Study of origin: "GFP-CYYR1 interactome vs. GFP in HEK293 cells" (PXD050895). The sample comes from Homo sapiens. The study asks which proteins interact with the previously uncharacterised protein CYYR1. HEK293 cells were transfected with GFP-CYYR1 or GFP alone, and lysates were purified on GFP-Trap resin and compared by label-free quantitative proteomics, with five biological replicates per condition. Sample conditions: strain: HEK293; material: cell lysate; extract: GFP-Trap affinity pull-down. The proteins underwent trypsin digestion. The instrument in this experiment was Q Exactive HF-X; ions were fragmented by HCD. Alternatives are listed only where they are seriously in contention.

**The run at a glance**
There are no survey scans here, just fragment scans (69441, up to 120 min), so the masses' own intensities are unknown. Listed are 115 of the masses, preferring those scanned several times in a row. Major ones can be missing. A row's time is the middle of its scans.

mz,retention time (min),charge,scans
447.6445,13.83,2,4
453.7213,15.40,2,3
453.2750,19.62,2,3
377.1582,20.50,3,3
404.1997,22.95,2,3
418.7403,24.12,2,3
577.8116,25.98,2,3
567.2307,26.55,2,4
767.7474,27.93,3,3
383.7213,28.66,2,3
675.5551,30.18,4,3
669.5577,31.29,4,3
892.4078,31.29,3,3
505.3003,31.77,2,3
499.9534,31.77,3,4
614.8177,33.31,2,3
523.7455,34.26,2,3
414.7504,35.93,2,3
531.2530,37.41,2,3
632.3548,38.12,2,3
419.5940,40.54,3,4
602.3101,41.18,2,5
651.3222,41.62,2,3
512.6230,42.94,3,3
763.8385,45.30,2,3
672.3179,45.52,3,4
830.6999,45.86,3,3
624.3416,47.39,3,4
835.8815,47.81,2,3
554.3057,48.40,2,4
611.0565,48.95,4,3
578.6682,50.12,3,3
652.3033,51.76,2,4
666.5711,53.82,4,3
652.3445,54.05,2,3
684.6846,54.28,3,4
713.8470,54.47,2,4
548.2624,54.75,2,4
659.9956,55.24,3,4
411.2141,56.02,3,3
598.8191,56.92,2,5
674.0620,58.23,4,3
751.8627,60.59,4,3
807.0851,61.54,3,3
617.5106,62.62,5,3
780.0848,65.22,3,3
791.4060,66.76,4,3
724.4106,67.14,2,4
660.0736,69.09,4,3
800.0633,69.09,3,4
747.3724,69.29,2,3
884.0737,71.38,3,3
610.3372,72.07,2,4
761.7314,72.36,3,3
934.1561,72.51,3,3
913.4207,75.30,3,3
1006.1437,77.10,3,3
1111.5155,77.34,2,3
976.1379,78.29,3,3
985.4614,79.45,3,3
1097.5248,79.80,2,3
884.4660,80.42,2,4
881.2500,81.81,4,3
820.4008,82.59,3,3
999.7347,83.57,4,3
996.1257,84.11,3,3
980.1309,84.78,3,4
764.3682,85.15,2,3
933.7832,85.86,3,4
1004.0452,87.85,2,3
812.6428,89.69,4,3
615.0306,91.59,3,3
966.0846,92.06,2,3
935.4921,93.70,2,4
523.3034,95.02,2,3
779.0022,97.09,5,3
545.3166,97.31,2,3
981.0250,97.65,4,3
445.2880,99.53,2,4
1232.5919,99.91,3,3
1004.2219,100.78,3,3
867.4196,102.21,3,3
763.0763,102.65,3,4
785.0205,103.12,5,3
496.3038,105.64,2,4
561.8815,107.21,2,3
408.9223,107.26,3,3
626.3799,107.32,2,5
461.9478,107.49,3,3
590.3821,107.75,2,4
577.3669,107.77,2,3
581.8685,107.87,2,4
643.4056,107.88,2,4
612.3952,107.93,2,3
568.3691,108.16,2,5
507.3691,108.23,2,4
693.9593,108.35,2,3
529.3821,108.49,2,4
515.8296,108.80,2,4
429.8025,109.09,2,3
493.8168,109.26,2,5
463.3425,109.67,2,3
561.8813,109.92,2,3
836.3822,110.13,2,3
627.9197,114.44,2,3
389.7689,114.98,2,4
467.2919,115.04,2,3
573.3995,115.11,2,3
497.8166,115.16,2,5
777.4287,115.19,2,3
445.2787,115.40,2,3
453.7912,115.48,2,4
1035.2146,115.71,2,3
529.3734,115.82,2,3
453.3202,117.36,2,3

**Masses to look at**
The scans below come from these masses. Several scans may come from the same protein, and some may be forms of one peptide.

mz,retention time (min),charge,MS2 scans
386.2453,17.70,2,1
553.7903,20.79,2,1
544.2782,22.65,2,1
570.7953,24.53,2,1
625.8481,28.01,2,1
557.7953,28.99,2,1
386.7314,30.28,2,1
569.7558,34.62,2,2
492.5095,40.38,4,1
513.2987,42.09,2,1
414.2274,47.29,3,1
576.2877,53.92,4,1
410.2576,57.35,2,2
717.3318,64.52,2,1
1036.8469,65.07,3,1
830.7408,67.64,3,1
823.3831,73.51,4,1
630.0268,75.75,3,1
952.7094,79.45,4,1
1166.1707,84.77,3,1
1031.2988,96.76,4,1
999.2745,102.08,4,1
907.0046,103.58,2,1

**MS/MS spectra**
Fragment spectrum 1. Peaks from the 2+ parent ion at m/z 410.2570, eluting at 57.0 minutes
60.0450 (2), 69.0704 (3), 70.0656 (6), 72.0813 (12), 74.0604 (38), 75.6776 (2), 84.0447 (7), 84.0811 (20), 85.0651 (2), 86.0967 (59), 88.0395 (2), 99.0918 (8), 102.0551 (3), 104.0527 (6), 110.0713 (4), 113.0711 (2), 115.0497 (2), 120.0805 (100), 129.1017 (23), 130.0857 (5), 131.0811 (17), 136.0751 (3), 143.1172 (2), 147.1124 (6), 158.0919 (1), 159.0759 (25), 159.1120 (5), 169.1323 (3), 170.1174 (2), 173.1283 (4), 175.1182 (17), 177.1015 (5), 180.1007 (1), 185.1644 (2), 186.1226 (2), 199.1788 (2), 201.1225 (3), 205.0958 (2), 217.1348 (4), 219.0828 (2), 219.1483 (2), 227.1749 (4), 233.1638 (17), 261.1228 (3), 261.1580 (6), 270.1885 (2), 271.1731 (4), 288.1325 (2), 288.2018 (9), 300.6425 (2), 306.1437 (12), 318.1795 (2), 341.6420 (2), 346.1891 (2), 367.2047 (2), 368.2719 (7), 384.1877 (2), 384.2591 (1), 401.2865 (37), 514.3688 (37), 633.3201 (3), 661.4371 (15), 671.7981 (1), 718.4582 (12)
Marked peaks: y1 +R = 175.1182, y2 +L = 288.2018, y3 +I = 401.2865, y4 +L = 514.3688, y5 +F = 661.4371, y6 +G = 718.4582, b2 +TG = 159.0759, b3 +F = 306.1437, y1-NH3 = 158.0919, y2-NH3 = 271.1731, y3-NH3 = 384.2591, b3-H2O = 288.1325, a1 = 74.0604, a2 = 131.0811, internal GF-CO = 177.1015, internal LI-CO = 199.1788, internal GF = 205.0958, internal LI = 227.1749, internal FL-CO = 233.1638, internal FL = 261.1580, internal GFL = 318.1795, imm(L/I) = 86.0967, imm(F) = 120.0805
Sequence: TGFLILR (confidence 0.70); or TGLFILR (confidence 0.05)
The order of two neighbouring residues is in doubt.

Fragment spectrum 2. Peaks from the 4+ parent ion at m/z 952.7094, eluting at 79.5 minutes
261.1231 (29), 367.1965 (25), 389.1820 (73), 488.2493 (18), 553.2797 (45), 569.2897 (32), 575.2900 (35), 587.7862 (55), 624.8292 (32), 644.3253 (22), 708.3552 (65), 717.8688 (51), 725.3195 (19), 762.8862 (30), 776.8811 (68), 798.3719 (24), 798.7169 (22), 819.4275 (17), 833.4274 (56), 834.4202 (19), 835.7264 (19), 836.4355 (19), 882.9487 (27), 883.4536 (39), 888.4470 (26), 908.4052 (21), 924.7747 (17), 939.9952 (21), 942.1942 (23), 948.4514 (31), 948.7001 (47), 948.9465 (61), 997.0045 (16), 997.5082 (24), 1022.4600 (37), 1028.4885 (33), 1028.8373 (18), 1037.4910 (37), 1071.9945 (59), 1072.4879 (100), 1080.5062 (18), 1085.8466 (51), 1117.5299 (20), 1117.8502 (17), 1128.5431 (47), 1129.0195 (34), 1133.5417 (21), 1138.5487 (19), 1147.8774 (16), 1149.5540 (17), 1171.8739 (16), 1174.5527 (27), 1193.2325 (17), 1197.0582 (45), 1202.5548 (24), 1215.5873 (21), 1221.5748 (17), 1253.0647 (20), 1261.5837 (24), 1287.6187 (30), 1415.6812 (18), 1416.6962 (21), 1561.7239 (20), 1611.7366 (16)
Marked peaks: y3 +YGK = 367.1965, y4 +W = 553.2797, y6 +GD = 725.3195, y15²⁺ = 908.4052, y17²⁺ +ID = 1022.4600, y18²⁺ +V = 1071.9945, y19²⁺ +I = 1128.5431, y20²⁺ +H = 1197.0582, y20³⁺ = 798.3719, y28³⁺ = 1149.5540, b8 = 1037.4910, b9 +H = 1174.5527, b9²⁺ = 587.7862, b10²⁺ +I = 644.3253, b11 +Q = 1415.6812, b11²⁺ = 708.3552, b12²⁺ +H = 776.8811, b13²⁺ +I = 833.4274, b14²⁺ +V = 882.9487, b16²⁺ +ID = 997.0045, b25³⁺ = 1028.4885, b27³⁺ +GD = 1085.8466, b28³⁺ +W = 1147.8774, precursor-NH3⁴⁺ = 948.4514, b14²⁺+i = 883.4536, precursor-NH3⁴⁺+i = 948.7001, precursor-NH3⁴⁺+2i = 948.9465, b16²⁺+i = 997.5082, y18²⁺+i = 1072.4879, b11+i = 1416.6962
Sequence: TFLRENFEHIQHIVIDEAQNFRTEDGDWYGK (confidence 0.90)
Source protein: Schlafen family member 11 (SLFN11, Q7Z7L1)

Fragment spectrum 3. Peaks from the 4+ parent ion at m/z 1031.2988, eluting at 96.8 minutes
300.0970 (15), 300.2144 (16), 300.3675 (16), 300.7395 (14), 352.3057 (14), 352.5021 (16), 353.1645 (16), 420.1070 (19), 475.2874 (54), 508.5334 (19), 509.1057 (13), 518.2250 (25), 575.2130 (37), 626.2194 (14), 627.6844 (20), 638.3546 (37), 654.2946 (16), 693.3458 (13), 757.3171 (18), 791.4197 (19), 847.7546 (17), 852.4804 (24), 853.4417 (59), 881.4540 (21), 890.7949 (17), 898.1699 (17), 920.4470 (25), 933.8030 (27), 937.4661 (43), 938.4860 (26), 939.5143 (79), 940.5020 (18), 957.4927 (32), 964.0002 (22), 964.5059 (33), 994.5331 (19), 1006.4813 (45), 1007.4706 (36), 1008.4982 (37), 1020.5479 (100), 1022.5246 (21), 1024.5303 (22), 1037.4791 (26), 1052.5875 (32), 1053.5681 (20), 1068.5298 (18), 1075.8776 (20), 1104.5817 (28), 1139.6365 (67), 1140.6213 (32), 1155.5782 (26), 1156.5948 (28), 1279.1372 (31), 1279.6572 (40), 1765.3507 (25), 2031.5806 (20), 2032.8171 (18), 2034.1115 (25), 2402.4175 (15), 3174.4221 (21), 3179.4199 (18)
Marked peaks: y4 = 475.2874, y5 +Y = 638.3546, y7 +TL = 852.4804, y8 +S = 939.5143, y9 +L = 1052.5875, b9 = 1139.6365, b17²⁺ = 964.0002, b18²⁺ +L = 1020.5479, b20²⁺ +PA = 1104.5817, b23²⁺ +FSD = 1279.1372, b24³⁺ +L = 890.7949, b25³⁺ +E = 933.8030, b26³⁺ +A = 957.4927, b7-NH3 = 853.4417, internal PAFSD = 518.2250, b17²⁺+i = 964.5059
Sequence: KLQEELERLHAGPEPQALPAFSDLEALSLSTLYSLQK (confidence 0.90)
Source protein: RING finger protein unkempt homolog (UNK, Q9C0B0)

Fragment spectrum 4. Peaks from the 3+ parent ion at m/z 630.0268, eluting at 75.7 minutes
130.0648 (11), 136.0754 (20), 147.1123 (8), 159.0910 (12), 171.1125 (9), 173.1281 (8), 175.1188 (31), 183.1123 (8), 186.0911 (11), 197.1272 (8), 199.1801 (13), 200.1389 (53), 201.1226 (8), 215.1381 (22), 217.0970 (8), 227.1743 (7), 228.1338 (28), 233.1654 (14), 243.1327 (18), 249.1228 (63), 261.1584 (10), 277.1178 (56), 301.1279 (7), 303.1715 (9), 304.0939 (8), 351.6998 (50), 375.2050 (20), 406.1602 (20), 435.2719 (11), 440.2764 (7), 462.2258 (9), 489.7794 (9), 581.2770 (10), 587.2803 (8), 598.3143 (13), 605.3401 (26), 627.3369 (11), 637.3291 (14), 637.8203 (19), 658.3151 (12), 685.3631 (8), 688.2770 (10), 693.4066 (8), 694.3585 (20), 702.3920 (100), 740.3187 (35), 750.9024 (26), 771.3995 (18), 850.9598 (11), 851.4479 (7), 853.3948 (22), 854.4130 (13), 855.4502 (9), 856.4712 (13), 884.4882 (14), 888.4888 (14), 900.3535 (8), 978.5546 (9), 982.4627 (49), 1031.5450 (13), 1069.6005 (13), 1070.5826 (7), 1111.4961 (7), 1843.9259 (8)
Marked peaks: y1 +R = 175.1188, y5 = 605.3401, y5²⁺ = 303.1715, y6 +P = 702.3920, y6²⁺ = 351.6998, y8 +SV = 888.4888, y6-NH3 = 685.3631, b9-H2O = 1069.6005, b9-NH3 = 1070.5826, imm(Y) = 136.0754
Sequence: KELQQLLFSVPPGYLR (confidence 0.90)
Source protein: Schlafen family member 11 (SLFN11, Q7Z7L1)
Likely co-fragmented peptide: NLFILAYNYK, charge 2, m/z 629.84; its peaks: y1 = 147.1123, b2 = 228.1338, b3 = 375.2050, y4 = 587.2803, y5 = 658.3151, y6 = 771.3995, y7 = 884.4882

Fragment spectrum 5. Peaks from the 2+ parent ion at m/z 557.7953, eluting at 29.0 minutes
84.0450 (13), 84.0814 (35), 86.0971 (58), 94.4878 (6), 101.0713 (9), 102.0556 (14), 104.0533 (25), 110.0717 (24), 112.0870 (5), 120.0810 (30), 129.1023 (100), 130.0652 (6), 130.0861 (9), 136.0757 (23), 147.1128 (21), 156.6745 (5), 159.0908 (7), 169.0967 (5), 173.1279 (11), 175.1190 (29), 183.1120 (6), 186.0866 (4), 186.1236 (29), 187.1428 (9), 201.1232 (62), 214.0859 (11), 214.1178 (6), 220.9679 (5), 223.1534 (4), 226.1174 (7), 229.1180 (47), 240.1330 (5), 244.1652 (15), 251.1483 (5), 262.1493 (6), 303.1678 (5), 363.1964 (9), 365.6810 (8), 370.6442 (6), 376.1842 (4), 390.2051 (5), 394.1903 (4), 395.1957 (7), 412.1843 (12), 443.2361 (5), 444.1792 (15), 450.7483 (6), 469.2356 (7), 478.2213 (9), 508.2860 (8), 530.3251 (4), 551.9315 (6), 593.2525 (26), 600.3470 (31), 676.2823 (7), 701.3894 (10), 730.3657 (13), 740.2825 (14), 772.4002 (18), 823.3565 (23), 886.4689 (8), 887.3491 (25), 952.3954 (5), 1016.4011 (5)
Marked peaks: y1 +R = 175.1190, y3 +SQ = 390.2051, y5 +PI = 600.3470, y6 +T = 701.3894, y8 +GQ = 886.4689, b2 +LD = 229.1180, a2 = 201.1232, imm(Q-NH3) = 84.0450, imm(L/I) = 86.0971, imm(Q) = 101.0713, imm(R-NH3) = 112.0870
Sequence: LDGQTPISQR (confidence 0.99)
Source protein: DNA repair and recombination protein RAD54B (RAD54B, Q9Y620)
Likely co-fragmented peptide: VEFM(ox)DDTSR, charge 2, m/z 558.24; its peaks: y2 = 262.1493, y3 = 363.1964, b3 = 376.1842, y4 = 478.2213, y5 = 593.2525, y6 = 740.2825, y7 = 887.3491, y8 = 1016.4011

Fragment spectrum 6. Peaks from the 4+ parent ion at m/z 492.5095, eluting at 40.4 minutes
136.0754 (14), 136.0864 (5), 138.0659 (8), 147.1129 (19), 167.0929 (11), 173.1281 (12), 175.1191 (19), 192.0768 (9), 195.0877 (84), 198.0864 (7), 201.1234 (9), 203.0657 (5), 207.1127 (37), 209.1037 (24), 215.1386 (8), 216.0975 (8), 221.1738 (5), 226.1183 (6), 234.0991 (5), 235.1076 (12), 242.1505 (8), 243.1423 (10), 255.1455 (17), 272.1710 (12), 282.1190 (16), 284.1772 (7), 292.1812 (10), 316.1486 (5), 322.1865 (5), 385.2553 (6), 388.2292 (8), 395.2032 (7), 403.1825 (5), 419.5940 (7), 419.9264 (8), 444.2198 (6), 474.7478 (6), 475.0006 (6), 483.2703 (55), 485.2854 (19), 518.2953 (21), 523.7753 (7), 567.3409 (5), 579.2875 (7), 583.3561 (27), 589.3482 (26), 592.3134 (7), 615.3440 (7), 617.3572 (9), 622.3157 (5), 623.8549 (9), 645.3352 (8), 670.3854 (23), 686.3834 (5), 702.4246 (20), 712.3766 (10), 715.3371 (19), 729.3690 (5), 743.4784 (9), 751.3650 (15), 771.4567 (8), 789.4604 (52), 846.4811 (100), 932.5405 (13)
Marked peaks: y1 +K = 147.1129, y5 = 592.3134, y6 +H = 729.3690, y9²⁺ +AVF = 523.7753, y11²⁺ +DK = 645.3352, y16⁴⁺ = 474.7478, b2 +AH = 209.1037, b3 +L = 322.1865, b4²⁺ +E = 226.1183, b5 +Q = 579.2875, y16⁴⁺+i = 475.0006
Sequence: AHLEQVDKAVFHMQSVK (confidence 0.90)
Source protein: RING finger protein unkempt homolog (UNK, Q9C0B0)
Likely co-fragmented peptide: HGSLGFLPR, charge 2, m/z 492.27; its peaks: y1 = 175.1191, b2 = 195.0877, y2 = 272.1710, b3 = 282.1190, y3 = 385.2553, b4 = 395.2032, y5 = 589.3482, y6 = 702.4246, b7 = 712.3766, y7 = 789.4604, y8 = 846.4811

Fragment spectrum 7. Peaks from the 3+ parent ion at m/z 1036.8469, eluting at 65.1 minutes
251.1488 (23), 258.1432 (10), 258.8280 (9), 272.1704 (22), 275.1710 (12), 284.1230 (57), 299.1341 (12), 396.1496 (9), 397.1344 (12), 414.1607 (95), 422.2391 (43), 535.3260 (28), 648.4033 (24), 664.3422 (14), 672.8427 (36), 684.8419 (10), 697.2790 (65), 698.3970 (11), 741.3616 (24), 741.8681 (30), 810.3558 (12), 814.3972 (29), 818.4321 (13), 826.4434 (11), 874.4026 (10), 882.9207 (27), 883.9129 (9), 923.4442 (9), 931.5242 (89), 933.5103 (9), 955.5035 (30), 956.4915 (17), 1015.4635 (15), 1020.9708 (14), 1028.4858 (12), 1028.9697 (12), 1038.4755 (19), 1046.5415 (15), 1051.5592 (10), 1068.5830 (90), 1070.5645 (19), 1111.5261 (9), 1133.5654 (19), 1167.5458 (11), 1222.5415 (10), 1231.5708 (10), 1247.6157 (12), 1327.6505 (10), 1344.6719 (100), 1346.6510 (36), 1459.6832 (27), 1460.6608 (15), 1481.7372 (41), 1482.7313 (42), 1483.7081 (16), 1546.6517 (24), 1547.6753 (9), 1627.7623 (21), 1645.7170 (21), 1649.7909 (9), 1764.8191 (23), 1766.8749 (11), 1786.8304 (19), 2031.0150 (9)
Marked peaks: y2 +QK = 275.1710, y3 +F = 422.2391, y5 +LI = 648.4033, y8 +PAD = 931.5242, y9 +D = 1046.5415, y10 +S = 1133.5654, y11 +N = 1247.6157, y12 +P = 1344.6719, y12²⁺ = 672.8427, y13 +D = 1459.6832, y15 +PA = 1627.7623, y15²⁺ = 814.3972, y19²⁺ = 1020.9708, b2 +IH = 251.1488, b5 +KGV = 535.3260, b6 +Y = 698.3970, b7 +Q = 826.4434, b8 +E = 955.5035, b9 +L = 1068.5830, b13 = 1481.7372, b13²⁺ = 741.3616, b15 +PA = 1649.7909, b16 +D = 1764.8191, b16²⁺ = 882.9207, y2-NH3 = 258.1432, y12-NH3 = 1327.6505, y12-NH3²⁺ = 664.3422, b9-NH3 = 1051.5592, b16-NH3²⁺ = 874.4026, b23-NH3²⁺ = 1222.5415, internal DPA = 284.1230, internal PNS = 299.1341, internal PNSD = 414.1607, b13²⁺+i = 741.8681, b13+i = 1482.7313
Sequence: IHKGVYQELPNSDPADPNSDPADLIFQK (confidence 0.99)
Source protein: Schlafen family member 11 (SLFN11, Q7Z7L1)

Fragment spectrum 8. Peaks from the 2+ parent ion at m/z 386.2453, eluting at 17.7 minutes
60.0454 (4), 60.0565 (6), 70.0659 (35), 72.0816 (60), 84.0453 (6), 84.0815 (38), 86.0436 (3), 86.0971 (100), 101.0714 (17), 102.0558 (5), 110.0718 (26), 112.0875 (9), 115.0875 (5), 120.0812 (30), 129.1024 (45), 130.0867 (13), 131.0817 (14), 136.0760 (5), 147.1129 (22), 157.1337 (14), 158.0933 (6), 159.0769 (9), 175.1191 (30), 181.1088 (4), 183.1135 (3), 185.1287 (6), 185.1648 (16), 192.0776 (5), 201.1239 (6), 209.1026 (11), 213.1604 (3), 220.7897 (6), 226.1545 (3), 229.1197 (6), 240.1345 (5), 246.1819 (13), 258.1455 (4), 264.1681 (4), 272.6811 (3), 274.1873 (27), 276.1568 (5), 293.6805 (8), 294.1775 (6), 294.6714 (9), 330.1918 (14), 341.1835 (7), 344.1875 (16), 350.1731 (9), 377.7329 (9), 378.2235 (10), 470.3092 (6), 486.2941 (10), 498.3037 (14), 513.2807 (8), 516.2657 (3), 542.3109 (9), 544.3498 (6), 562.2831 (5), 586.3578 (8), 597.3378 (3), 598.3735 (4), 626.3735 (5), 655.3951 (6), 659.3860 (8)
Marked peaks: no assignments
Sequence: unidentified

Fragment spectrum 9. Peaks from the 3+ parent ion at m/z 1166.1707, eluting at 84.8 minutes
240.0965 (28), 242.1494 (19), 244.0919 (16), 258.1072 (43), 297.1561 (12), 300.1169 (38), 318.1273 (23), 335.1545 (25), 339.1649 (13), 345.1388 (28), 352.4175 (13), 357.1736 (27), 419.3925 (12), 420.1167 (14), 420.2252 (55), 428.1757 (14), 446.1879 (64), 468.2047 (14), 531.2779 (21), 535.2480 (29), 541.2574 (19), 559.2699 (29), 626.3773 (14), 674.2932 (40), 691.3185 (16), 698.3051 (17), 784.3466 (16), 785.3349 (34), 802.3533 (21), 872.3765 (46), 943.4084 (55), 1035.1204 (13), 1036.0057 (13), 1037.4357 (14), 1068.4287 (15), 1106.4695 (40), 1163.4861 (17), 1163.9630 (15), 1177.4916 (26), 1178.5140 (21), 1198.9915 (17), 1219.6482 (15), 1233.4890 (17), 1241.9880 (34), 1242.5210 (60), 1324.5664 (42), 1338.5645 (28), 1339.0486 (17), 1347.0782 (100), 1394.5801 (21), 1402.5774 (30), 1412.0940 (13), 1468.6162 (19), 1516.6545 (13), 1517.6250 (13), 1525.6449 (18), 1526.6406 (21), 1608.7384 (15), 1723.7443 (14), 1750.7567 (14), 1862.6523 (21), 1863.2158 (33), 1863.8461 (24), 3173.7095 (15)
Marked peaks: y3 +WSK = 420.2252, y4 +D = 535.2480, y5 +Y = 698.3051, y6 +S = 785.3349, y7 +S = 872.3765, y8 +A = 943.4084, y9 +Y = 1106.4695, y10 +A = 1177.4916, y11 +F = 1324.5664, y14 +GNI = 1608.7384, y20²⁺ = 1163.9630, y25²⁺ = 1412.0940, b3 +TSE = 318.1273, b4 +Q = 446.1879, b5 +L = 559.2699, b6 +D = 674.2932, b7 +Q = 802.3533, y24-H2O²⁺ = 1339.0486, y27-NH3²⁺ = 1517.6250, b3-H2O = 300.1169, b4-H2O = 428.1757, b5-H2O = 541.2574, b7-H2O = 784.3466, internal SEQ = 345.1388, internal QLD = 357.1736
Sequence: TSEQLDQPISACCFNHNGNIFAYASSYDWSK (confidence 0.90)
Source protein: mRNA export factor RAE1 (RAE1, P78406)

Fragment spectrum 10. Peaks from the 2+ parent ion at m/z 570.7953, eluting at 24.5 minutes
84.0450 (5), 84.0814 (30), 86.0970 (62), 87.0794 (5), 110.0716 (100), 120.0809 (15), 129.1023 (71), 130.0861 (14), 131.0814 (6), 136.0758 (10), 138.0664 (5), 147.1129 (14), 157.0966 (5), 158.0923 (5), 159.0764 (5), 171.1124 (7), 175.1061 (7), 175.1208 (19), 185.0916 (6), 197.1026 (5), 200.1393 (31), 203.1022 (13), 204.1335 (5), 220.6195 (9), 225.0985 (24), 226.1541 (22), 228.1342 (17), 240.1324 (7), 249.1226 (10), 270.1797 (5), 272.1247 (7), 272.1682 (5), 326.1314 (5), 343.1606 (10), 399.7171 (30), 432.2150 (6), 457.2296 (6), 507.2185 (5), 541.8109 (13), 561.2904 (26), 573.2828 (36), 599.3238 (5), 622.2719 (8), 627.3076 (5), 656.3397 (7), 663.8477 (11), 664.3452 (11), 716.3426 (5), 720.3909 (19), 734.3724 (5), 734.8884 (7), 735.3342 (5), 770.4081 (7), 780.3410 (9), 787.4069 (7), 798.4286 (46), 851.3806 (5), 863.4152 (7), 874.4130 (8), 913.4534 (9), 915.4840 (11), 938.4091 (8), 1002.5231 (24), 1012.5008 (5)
Marked peaks: y1 +R = 175.1208, y2 +P = 272.1682, y5 +PCT = 573.2828, y7 +PK = 798.4286, y7²⁺ = 399.7171, y8 +D = 913.4534, y8²⁺ = 457.2296, b2 +NI = 228.1342, b3 +D = 343.1606, y1-NH3 = 158.0923, b3-NH3 = 326.1314, a2 = 200.1393, imm(K-NH3) = 84.0814, imm(L/I) = 86.0970
Sequence: NIDPKPCTPR (confidence 0.99)
Source protein: DAZ-associated protein 1 (DAZAP1, Q96EP5)
Likely co-fragmented peptide: TTSAGTGGM(ox)WR, charge 2, m/z 570.76; its peaks: b2 = 203.1022, y5 = 622.2719, y7 = 780.3410, y8 = 851.3806, y9 = 938.4091

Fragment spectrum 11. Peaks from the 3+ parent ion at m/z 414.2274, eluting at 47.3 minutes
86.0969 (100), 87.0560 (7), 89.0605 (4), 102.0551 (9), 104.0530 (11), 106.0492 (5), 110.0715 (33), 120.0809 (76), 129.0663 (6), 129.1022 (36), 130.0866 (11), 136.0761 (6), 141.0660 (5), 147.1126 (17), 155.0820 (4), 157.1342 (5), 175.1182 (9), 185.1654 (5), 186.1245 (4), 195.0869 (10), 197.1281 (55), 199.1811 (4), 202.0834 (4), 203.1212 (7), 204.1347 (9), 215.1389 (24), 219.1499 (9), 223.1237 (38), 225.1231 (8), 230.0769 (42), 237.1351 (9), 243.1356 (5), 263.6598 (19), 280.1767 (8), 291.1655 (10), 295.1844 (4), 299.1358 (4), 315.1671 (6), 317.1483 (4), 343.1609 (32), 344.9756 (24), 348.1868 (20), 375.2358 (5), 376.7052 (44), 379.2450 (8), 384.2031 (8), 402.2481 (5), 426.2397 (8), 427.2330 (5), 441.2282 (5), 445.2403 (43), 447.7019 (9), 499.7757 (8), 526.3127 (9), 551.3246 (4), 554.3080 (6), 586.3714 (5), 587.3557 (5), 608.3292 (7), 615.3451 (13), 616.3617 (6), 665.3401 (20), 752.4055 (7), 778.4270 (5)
Marked peaks: y1 +K = 147.1126, y2 +G = 204.1347, y3 +S = 291.1655, y4 +G = 348.1868, y5 +P = 445.2403, y5²⁺ = 223.1237, y7 +GL = 615.3451, y8 +H = 752.4055, y8²⁺ = 376.7052, y9²⁺ +V = 426.2397, y10²⁺ +F = 499.7757, b2 +EL = 243.1356, y1-H2O = 129.1022, y1-NH3 = 130.0866, y2-H2O = 186.1245, y5-H2O = 427.2330, b2-H2O = 225.1231, b6-H2O = 665.3401, b7-H2O = 778.4270, a1 = 102.0551, a2 = 215.1389, internal PG = 155.0820, internal HG = 195.0869, internal GSG = 202.0834, internal VH = 237.1351, internal PGSG = 299.1358, internal FVH = 384.2031, imm(L/I) = 86.0969, imm(H) = 110.0715, imm(F) = 120.0809
Sequence: ELFVHGLPGSGK (confidence 0.99)
Source protein: Schlafen family member 11 (SLFN11, Q7Z7L1) (or a close relative)

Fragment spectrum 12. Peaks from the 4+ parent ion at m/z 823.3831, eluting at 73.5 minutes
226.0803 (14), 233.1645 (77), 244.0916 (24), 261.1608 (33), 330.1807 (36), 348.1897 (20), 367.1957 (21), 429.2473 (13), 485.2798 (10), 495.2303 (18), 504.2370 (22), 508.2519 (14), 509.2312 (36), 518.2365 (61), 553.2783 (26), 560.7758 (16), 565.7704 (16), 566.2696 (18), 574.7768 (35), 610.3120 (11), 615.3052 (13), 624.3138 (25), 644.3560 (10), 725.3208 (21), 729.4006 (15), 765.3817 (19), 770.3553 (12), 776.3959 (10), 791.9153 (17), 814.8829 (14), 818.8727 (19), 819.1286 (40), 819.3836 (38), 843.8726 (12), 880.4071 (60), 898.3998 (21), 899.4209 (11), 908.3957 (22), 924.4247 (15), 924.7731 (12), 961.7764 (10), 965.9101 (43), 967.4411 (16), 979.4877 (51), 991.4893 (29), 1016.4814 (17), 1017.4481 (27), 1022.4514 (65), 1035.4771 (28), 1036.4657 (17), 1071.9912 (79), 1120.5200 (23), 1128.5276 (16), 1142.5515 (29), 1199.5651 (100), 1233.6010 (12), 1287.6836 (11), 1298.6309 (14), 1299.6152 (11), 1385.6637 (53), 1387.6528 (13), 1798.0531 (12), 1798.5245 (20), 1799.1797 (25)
Relative to scan 2, this peptide measures about 517.31 Da lighter. Recurring here: scan 2's y3, y4, y6, y15²⁺, y17²⁺, y18²⁺ and y19²⁺. Shifted by that mass, divided by the ion's charge: that scan's b12²⁺ to 518.2365 (b8²⁺ here), b13²⁺ to 574.7768 (b9²⁺ here).
Marked peaks: y3 +YGK = 367.1957, y4 +W = 553.2783, y6 +GD = 725.3208, y14²⁺ = 843.8726, y15²⁺ +E = 908.3957, y16²⁺ +D = 965.9101, y17²⁺ +I = 1022.4514, y18²⁺ +V = 1071.9912, y19²⁺ +I = 1128.5276, y24³⁺ = 967.4411, y25³⁺ +F = 1016.4814, b2 +EN = 244.0916, b6 = 770.3553, b7 +Q = 898.3998, b8 +H = 1035.4771, b8²⁺ = 518.2365, b9²⁺ +I = 574.7768, b10²⁺ +V = 624.3138, b2-H2O = 226.0803, b7-H2O = 880.4071, b8-H2O = 1017.4481, b8-H2O²⁺ = 509.2312, b9-H2O²⁺ = 565.7704, b9-NH3²⁺ = 566.2696, b10-H2O²⁺ = 615.3052, precursor-H2O⁴⁺ = 818.8727, precursor-NH3⁴⁺ = 819.1286, internal EHIQ = 508.2519, precursor-NH3⁴⁺+i = 819.3836
Sequence: ENFEHIQHIVIDEAQNFRTEDGDWYGK (confidence 0.99)
Source protein: Schlafen family member 11 (SLFN11, Q7Z7L1)
Likely co-fragmented peptide: FISVGYVDDTQFVR, charge 2, m/z 823.42; its peaks: b2 = 261.1608, b3 = 348.1897, y6 = 765.3817, y10 = 1199.5651, y11 = 1298.6309, y12 = 1385.6637

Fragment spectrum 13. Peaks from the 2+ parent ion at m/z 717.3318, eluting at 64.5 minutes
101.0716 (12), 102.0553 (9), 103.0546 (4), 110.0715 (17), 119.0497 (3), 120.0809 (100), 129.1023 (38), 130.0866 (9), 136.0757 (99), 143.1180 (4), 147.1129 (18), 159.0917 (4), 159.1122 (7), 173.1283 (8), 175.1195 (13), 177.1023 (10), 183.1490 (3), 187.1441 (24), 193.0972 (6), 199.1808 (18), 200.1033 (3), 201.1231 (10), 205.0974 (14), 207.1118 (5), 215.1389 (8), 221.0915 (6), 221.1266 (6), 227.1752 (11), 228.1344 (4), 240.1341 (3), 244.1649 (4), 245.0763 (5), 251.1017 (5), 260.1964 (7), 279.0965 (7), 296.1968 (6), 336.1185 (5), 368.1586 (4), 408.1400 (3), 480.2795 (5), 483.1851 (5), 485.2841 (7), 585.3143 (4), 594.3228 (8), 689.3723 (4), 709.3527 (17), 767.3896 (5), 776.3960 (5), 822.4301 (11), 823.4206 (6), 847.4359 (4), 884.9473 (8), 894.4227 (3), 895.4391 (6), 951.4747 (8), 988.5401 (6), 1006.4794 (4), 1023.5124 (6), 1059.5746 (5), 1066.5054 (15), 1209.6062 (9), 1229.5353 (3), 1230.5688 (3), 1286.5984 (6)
Marked peaks: y1 +K = 147.1129, y2 +L = 260.1964, y4 +GY = 480.2795, y5 +N = 594.3228, y6 +D = 709.3527, y7 +I = 822.4301, y8 +E = 951.4747, y9 +D = 1066.5054, y11 +GY = 1286.5984, b2 +FG = 205.0974, b3 +Y = 368.1586, b4 +D = 483.1851, y1-H2O = 129.1023, y1-NH3 = 130.0866, a2 = 177.1023, internal GY-CO = 193.0972, internal GY = 221.0915, internal DE = 245.0763, internal YD-CO = 251.1017, internal YD = 279.0965, internal GYD = 336.1185, internal YDE = 408.1400, imm(E) = 102.0553, imm(F) = 120.0809, imm(Y) = 136.0757
Sequence: FGYDEIDNGYLK (confidence 0.99)
Source protein: Peroxisomal acyl-coenzyme A oxidase 1 (ACOX1, Q15067)

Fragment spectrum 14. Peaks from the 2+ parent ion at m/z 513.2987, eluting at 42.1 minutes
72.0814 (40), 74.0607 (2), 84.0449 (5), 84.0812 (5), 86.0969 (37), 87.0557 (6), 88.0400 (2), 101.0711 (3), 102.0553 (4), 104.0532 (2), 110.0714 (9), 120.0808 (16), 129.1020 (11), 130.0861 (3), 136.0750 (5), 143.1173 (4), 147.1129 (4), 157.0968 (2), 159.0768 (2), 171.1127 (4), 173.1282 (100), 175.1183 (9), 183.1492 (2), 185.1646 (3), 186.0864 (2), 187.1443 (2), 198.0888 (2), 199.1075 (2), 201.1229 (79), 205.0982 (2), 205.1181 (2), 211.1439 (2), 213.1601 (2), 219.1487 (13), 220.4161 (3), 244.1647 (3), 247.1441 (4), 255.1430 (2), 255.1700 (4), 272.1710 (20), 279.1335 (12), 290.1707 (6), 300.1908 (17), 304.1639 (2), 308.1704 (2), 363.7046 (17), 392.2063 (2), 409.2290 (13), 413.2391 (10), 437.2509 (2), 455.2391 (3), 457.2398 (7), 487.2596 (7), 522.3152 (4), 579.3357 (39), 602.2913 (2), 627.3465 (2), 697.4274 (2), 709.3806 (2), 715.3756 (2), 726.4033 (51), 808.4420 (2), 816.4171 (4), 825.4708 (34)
Marked peaks: y1 +R = 175.1183, y2 +P = 272.1710, y3 +H = 409.2290, y4 +I = 522.3152, y5 +G = 579.3357, y5²⁺ = 290.1707, y6 +F = 726.4033, y6²⁺ = 363.7046, y7 +V = 825.4708, y7²⁺ = 413.2391, b2 +SI = 201.1229, b3 +V = 300.1908, y2-NH3 = 255.1430, y3-NH3 = 392.2063, y6-NH3 = 709.3806, y7-NH3 = 808.4420, a2 = 173.1282, internal GI-CO = 143.1173, internal GI = 171.1127, internal IV-CO = 185.1646, internal FG = 205.0982, internal IV = 213.1601, internal VF-CO = 219.1487, internal VF = 247.1441, internal VFG = 304.1639, internal GIH = 308.1704, internal FGIH = 455.2391, imm(V) = 72.0814, imm(L/I) = 86.0969, imm(H) = 110.0714, imm(F) = 120.0808
Sequence: SIVFGIHPR (confidence 0.99)
Source protein: Schlafen family member 11 (SLFN11, Q7Z7L1) (or a close relative)

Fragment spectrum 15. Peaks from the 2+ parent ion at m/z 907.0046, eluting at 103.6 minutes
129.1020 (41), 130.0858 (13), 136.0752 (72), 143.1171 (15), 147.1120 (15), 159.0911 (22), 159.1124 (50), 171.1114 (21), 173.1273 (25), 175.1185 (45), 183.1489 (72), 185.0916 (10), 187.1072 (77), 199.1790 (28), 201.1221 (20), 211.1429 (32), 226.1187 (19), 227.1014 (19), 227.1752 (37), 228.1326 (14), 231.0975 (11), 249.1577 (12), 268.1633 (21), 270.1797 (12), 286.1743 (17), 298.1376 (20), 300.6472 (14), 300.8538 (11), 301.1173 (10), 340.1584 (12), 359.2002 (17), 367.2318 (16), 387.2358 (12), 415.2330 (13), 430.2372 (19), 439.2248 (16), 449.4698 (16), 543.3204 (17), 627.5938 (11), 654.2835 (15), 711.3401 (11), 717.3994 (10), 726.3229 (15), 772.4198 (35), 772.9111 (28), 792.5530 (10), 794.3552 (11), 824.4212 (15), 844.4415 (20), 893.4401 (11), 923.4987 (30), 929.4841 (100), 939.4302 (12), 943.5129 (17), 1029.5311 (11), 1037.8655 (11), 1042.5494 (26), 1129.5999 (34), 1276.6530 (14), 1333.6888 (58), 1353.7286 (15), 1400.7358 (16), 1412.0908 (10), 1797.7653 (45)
Marked peaks: y1 +R = 175.1185, y6 = 717.3994, y8 +PD = 929.4841, y10 +SL = 1129.5999, y11 +F = 1276.6530, y12 +G = 1333.6888, y14²⁺ +PI = 772.4198, b3 +VGL = 270.1797, b4 +P = 367.2318, a2 = 129.1020, internal GLP = 268.1633, internal PIGF = 415.2330
Sequence: VGLPIGFSLPDCLQVVR (confidence 0.99)
Source protein: Ubiquitin-associated protein 1 (UBAP1, Q9NZ09)
Likely co-fragmented peptide: EAPGSLLLCSAPSAAPEALVDSVIAPSR, charge 3, m/z 907.81; its peaks: b3 = 298.1376, y3 = 359.2002, y4 = 430.2372, y5 = 543.3204, y9 = 943.5129, y13 = 1353.7286

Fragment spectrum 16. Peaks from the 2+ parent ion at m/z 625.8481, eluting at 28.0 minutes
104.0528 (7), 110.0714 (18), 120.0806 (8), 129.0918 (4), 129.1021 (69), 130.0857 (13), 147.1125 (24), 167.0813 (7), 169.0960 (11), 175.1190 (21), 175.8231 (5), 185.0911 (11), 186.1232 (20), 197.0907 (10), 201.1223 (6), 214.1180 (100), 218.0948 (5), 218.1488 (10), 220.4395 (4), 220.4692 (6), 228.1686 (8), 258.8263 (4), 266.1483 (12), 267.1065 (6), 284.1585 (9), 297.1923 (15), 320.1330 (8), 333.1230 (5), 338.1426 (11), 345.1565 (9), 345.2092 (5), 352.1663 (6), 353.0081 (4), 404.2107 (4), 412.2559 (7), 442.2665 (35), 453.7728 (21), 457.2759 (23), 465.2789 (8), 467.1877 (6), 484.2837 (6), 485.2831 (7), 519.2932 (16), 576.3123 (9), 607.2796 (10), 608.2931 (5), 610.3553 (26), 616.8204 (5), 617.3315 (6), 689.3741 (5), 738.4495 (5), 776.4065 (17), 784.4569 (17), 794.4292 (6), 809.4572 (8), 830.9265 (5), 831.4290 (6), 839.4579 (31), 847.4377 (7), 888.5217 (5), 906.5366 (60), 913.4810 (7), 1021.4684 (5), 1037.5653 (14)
Marked peaks: y1 +K = 147.1125, y3 +PT = 345.2092, y4 +P = 442.2665, y6 +PA = 610.3553, y7 +K = 738.4495, y9 +PA = 906.5366, y9²⁺ = 453.7728, y10²⁺ +M = 519.2932, y11²⁺ +N = 576.3123, b2 +VN = 214.1180, b3 +M = 345.1565, y1-H2O = 129.1021, y1-NH3 = 130.0857, y9-H2O = 888.5217, b2-NH3 = 197.0907, a2 = 186.1232, precursor-NH3²⁺ = 617.3315, internal PA = 169.0960, internal PAP = 266.1483, internal PAK = 297.1923, internal PAKPA = 465.2789, imm(M) = 104.0528
Sequence: VNMPAKPAPPTK (confidence 0.99)
Source protein: Cytoskeleton-associated protein 5 (CKAP5, Q14008)

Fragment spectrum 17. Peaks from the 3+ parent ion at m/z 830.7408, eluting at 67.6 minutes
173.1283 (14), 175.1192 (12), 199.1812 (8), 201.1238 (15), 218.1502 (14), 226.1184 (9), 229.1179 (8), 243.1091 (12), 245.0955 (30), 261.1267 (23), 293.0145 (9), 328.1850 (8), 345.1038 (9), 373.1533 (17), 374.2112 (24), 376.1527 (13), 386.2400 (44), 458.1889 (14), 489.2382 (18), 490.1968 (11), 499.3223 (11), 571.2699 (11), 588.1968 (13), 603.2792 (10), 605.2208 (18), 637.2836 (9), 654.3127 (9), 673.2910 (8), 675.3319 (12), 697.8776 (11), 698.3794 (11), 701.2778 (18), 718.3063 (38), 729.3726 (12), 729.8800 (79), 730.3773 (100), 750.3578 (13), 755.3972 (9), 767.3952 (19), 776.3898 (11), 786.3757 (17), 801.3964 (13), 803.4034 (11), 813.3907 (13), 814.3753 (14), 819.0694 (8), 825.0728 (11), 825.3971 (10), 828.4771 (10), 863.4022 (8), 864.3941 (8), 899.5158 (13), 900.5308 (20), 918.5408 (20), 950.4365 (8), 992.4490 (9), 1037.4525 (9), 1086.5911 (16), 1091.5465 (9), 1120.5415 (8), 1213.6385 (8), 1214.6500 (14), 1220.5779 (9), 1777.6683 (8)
Marked peaks: y6 = 864.3941, y7 +Q = 992.4490, y8 +K = 1120.5415, b6 = 755.3972, precursor-NH3³⁺ = 825.0728
Sequence: LRQELDEANSTIKQWEESWK (confidence 0.60)
Source protein: RING finger protein unkempt homolog (UNK, Q9C0B0), if the peptide is right

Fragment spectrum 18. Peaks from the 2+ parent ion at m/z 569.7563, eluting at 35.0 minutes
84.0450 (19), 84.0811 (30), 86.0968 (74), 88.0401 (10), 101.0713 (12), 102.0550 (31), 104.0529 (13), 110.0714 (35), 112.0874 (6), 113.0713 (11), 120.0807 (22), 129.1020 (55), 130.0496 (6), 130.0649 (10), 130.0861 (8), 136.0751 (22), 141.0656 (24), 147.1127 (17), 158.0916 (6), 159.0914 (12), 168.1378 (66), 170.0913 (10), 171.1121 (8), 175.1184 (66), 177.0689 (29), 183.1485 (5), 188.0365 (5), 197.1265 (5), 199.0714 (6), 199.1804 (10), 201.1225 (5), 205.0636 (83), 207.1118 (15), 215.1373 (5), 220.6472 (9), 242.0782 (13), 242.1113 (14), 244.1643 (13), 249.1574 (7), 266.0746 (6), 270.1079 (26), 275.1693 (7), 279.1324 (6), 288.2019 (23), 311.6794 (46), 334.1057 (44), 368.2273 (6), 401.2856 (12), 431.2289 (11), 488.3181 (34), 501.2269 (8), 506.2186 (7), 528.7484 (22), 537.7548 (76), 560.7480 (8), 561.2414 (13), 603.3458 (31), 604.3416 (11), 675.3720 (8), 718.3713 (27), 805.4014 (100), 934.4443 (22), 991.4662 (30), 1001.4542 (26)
Marked peaks: y1 +R = 175.1184, y2 +L = 288.2019, y3 +I = 401.2856, y4 +S = 488.3181, y5 +D = 603.3458, y6 +D = 718.3713, y7 +S = 805.4014, y8 +E = 934.4443, y9 +G = 991.4662, b2 +M(ox)G = 205.0636, b3 +E = 334.1057, y1-NH3 = 158.0916, b2-CH4SO = 141.0656, b3-CH4SO = 270.1079, a2 = 177.0689, precursor-CH4SO²⁺ = 537.7548, precursor-H2O²⁺ = 560.7480, precursor-NH3²⁺ = 561.2414, internal SI = 201.1225, imm(E-H2O) = 84.0450, imm(L/I) = 86.0968, imm(D) = 88.0401, imm(E) = 102.0550, imm(M) = 104.0529, imm(R-NH3) = 112.0874
Sequence: M(ox)GESDDSILR (confidence 0.99)
Source protein: Small ribosomal subunit protein eS21 (RPS21, P63220)

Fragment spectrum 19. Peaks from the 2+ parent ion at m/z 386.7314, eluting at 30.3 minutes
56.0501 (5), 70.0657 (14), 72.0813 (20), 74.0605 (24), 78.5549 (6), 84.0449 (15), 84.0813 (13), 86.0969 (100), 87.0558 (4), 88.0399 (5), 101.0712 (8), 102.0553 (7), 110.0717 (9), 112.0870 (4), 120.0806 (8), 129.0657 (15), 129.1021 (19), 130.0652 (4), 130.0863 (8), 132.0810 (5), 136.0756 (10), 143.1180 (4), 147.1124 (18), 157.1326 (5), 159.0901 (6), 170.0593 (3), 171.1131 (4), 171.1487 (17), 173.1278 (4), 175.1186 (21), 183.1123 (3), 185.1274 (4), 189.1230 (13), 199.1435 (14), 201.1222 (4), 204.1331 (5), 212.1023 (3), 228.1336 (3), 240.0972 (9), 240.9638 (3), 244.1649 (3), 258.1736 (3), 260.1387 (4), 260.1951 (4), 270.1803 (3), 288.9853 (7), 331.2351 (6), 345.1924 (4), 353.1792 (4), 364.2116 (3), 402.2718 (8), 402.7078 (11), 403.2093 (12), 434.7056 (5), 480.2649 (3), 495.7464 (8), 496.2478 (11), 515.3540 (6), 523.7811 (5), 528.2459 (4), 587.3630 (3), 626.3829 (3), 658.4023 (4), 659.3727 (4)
Marked peaks: y1 +K = 147.1124, y2 +L = 260.1951, y3 +A = 331.2351, y4 +A = 402.2718, y5 +L = 515.3540, y1-H2O = 129.1021, y1-NH3 = 130.0863, y6-NH3 = 626.3829, b2-H2O = 240.0972, b3-H2O = 353.1792, b5-NH3 = 496.2478, a1 = 102.0553, imm(E-H2O) = 84.0449, imm(K-NH3) = 84.0813, imm(L/I) = 86.0969, imm(Q) = 101.0712
Sequence: EQLAALK (confidence 0.70); or QELAAIK (confidence 0.10); or QEIAALK (confidence 0.10)

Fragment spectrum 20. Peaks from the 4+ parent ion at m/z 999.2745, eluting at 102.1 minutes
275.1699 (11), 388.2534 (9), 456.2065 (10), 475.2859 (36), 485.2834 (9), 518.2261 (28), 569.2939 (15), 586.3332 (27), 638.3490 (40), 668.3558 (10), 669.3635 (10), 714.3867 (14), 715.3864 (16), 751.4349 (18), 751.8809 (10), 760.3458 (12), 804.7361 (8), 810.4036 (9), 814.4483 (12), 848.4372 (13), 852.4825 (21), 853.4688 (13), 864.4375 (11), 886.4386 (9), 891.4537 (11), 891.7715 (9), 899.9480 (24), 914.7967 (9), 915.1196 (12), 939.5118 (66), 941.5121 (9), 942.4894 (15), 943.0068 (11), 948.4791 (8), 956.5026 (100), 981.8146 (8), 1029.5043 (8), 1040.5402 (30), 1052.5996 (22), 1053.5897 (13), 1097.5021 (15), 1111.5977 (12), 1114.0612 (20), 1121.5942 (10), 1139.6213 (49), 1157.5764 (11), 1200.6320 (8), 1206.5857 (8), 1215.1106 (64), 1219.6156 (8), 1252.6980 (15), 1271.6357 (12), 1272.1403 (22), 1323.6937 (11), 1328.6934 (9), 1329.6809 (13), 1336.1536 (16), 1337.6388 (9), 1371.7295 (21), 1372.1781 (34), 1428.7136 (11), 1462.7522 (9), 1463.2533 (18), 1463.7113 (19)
Relative to scan 3, the neutral mass is about 128.10 Da lighter. Shared peaks include scan 3's y4, y5, y7, y8 and y9. Moved by the same mass, divided by the ion's charge: that scan's b17²⁺ to 899.9480 (b16²⁺ here), b18²⁺ to 956.5026 (b17²⁺ here), b20²⁺ to 1040.5402 (b19²⁺ here), b23²⁺ to 1215.1106 (b22²⁺ here), b26³⁺ to 914.7967 (b25³⁺ here).
Marked peaks: y2 +QK = 275.1699, y3 +L = 388.2534, y4 +S = 475.2859, y5 +Y = 638.3490, y6 +L = 751.4349, y7 +T = 852.4825, y8 +S = 939.5118, y9 +L = 1052.5996, y10 +S = 1139.6213, y11 +L = 1252.6980, b13²⁺ = 751.8809, b15²⁺ +PQ = 864.4375, b16²⁺ +A = 899.9480, b17²⁺ +L = 956.5026, b19²⁺ +PA = 1040.5402, b20²⁺ +F = 1114.0612, b21²⁺ +S = 1157.5764, b22²⁺ +D = 1215.1106, b22³⁺ = 810.4036, b23²⁺ +L = 1271.6357, b24²⁺ +E = 1336.1536, b25³⁺ +A = 914.7967, b16-NH3²⁺ = 891.4537, b22-NH3²⁺ = 1206.5857, b27-H2O²⁺ = 1462.7522, b27-NH3²⁺ = 1463.2533, internal PAFSD = 518.2261, b23²⁺+i = 1272.1403
Sequence: LQEELERLHAGPEPQALPAFSDLEALSLSTLYSLQK (confidence 0.99)
Source protein: RING finger protein unkempt homolog (UNK, Q9C0B0)

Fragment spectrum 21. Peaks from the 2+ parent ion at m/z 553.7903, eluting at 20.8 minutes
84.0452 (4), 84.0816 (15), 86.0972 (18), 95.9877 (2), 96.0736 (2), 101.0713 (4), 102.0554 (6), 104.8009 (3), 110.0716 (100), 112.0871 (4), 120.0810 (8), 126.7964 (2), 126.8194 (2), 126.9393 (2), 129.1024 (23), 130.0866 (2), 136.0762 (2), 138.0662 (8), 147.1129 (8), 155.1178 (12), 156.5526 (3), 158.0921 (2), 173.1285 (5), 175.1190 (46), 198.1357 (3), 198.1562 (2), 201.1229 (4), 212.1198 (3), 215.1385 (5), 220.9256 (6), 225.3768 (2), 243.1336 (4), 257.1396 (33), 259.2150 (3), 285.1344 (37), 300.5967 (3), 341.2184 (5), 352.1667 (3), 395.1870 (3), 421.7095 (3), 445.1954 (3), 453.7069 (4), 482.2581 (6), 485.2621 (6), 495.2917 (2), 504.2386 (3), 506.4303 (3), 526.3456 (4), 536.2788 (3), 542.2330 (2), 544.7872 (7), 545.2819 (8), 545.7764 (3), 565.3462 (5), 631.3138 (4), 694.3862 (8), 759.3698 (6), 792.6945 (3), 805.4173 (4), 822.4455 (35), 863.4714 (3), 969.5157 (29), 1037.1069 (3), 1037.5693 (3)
Marked peaks: y1 +R = 175.1190, y4 +YVK = 565.3462, y5 +E = 694.3862, y6 +Q = 822.4455, y7 +F = 969.5157, y7²⁺ = 485.2621, b2 +HF = 285.1344, b4 +QE = 542.2330, y1-NH3 = 158.0921, y6-NH3 = 805.4173, b3-H2O = 395.1870, a2 = 257.1396, precursor-H2O²⁺ = 544.7872, precursor-NH3²⁺ = 545.2819, imm(E-H2O) = 84.0452, imm(K-NH3) = 84.0816, imm(Q) = 101.0713, imm(E) = 102.0554, imm(H) = 110.0716, imm(R-NH3) = 112.0871, imm(F) = 120.0810, imm(Y) = 136.0762
Sequence: HFQEYVKR (confidence 0.99)
Source protein: Schlafen family member 11 (SLFN11, Q7Z7L1)

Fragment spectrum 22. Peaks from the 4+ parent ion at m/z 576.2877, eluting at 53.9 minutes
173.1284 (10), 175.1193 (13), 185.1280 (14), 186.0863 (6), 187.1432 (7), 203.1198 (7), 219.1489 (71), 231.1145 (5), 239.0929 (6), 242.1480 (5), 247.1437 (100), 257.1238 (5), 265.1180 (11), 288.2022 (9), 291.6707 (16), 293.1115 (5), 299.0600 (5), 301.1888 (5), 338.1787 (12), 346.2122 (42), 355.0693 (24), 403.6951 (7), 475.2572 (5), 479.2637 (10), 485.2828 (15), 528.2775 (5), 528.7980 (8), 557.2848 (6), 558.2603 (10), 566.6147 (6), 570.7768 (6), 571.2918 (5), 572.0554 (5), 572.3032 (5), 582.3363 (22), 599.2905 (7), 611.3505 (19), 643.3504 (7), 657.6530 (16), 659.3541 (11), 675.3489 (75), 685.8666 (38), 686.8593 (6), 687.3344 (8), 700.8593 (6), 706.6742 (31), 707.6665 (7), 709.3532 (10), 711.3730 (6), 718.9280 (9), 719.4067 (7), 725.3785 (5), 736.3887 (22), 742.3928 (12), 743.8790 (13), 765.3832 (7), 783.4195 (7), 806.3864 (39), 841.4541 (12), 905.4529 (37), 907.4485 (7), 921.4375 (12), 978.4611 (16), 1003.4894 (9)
Marked peaks: y1 +R = 175.1193, y5 = 475.2572, y7 +SF = 709.3532, y9 +PD = 921.4375, y10 +G = 978.4611, y11²⁺ +H = 558.2603, y17³⁺ = 566.6147, y20³⁺ +GTD = 657.6530, y21³⁺ +F = 706.6742, b2 +AL = 185.1280, y8-H2O = 806.3864, y8-H2O²⁺ = 403.6951, b18-H2O²⁺ = 905.4529, internal NAA = 257.1238
Sequence: ALFGTDGIRNAAHGPDSFASAAR (confidence 0.90)
Source protein: Nucleoside diphosphate kinase homolog 7 (NME7, Q9Y5B8)

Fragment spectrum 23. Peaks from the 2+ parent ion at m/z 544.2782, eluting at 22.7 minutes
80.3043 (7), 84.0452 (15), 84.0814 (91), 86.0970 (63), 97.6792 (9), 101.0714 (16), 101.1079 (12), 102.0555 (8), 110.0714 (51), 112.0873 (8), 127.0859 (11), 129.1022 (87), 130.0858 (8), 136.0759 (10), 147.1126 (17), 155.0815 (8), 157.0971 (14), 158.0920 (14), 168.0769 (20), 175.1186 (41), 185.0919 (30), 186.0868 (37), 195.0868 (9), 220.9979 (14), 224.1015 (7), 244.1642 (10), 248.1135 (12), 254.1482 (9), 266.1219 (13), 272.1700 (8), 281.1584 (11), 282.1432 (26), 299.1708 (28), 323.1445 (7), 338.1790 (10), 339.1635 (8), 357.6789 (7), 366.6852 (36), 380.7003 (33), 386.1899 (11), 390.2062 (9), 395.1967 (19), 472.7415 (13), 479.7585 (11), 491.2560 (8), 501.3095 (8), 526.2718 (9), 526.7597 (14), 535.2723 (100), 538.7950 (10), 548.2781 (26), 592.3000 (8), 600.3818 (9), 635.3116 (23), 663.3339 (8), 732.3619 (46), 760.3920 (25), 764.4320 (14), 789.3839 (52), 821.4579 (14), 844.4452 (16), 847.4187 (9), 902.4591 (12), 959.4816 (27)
Marked peaks: y1 +R = 175.1186, y4 +SGA = 390.2062, y5 +T = 491.2560, y6 +G = 548.2781, y7 +S = 635.3116, y8 +P = 732.3619, y8²⁺ = 366.6852, y9 +G = 789.3839, y9²⁺ = 395.1967, y10 +L = 902.4591, y11 +G = 959.4816, b2 +QG = 186.0868, b3 +L = 299.1708, y8-H2O²⁺ = 357.6789, y9-H2O²⁺ = 386.1899, b2-H2O = 168.0769, b3-H2O = 281.1584, b3-NH3 = 282.1432, b4-H2O = 338.1790, b4-NH3 = 339.1635, a1 = 101.0714, a2 = 158.0920, precursor-H2O²⁺ = 535.2723, internal GP-CO = 127.0859, internal GP = 155.0815, internal PS-CO = 157.0971, internal PS = 185.0919, imm(Q-NH3) = 84.0452, imm(L/I) = 86.0970, imm(R-NH3) = 112.0873
Sequence: QGLGPSGTSGAR (confidence 0.99)
Source protein: General transcription factor 3C polypeptide 5 (GTF3C5, Q9Y5Q8)

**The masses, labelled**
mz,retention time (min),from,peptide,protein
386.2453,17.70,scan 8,unknown,-
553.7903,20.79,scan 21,HFQEYVKR,SLFN11
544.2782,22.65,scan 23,QGLGPSGTSGAR,GTF3C5
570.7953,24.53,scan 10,NIDPKPCTPR,DAZAP1
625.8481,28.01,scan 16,VNMPAKPAPPTK,CKAP5
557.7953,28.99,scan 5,LDGQTPISQR,RAD54B
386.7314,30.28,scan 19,EQLAALK (uncertain),-
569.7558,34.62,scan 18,M(ox)GESDDSILR,RPS21
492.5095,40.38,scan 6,AHLEQVDKAVFHMQSVK,UNK
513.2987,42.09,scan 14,SIVFGIHPR,SLFN11 (or a close relative)
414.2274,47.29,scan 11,ELFVHGLPGSGK,SLFN11 (or a close relative)
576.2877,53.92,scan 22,ALFGTDGIRNAAHGPDSFASAAR,NME7
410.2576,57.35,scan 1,TGFLILR (uncertain),-
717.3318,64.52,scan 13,FGYDEIDNGYLK,ACOX1
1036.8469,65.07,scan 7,IHKGVYQELPNSDPADPNSDPADLIFQK,SLFN11
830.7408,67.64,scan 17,LRQELDEANSTIKQWEESWK (uncertain),"UNK, if the peptide is right"
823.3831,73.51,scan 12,ENFEHIQHIVIDEAQNFRTEDGDWYGK,SLFN11
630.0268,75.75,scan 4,KELQQLLFSVPPGYLR,SLFN11
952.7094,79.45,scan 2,TFLRENFEHIQHIVIDEAQNFRTEDGDWYGK,SLFN11
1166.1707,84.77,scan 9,TSEQLDQPISACCFNHNGNIFAYASSYDWSK,RAE1
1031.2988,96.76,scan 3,KLQEELERLHAGPEPQALPAFSDLEALSLSTLYSLQK,UNK
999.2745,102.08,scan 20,LQEELERLHAGPEPQALPAFSDLEALSLSTLYSLQK,UNK
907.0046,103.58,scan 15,VGLPIGFSLPDCLQVVR,UBAP1

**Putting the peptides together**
- Scans 2, 4, 7, 11, 12, 14 and 21: 7 peptides of Schlafen family member 11 (SLFN11, Q7Z7L1). These scans cover residues 169-196, 222-229, 391-406, 594-605, 653-683 and 863-871 of its 901 residues. 2 of the peptides could also come from a close relative.
- Scans 3, 6 and 20: 3 peptides of RING finger protein unkempt homolog (UNK, Q9C0B0). These scans cover residues 712-748 and 752-768 of its 810 residues. Scan 17 may belong here too.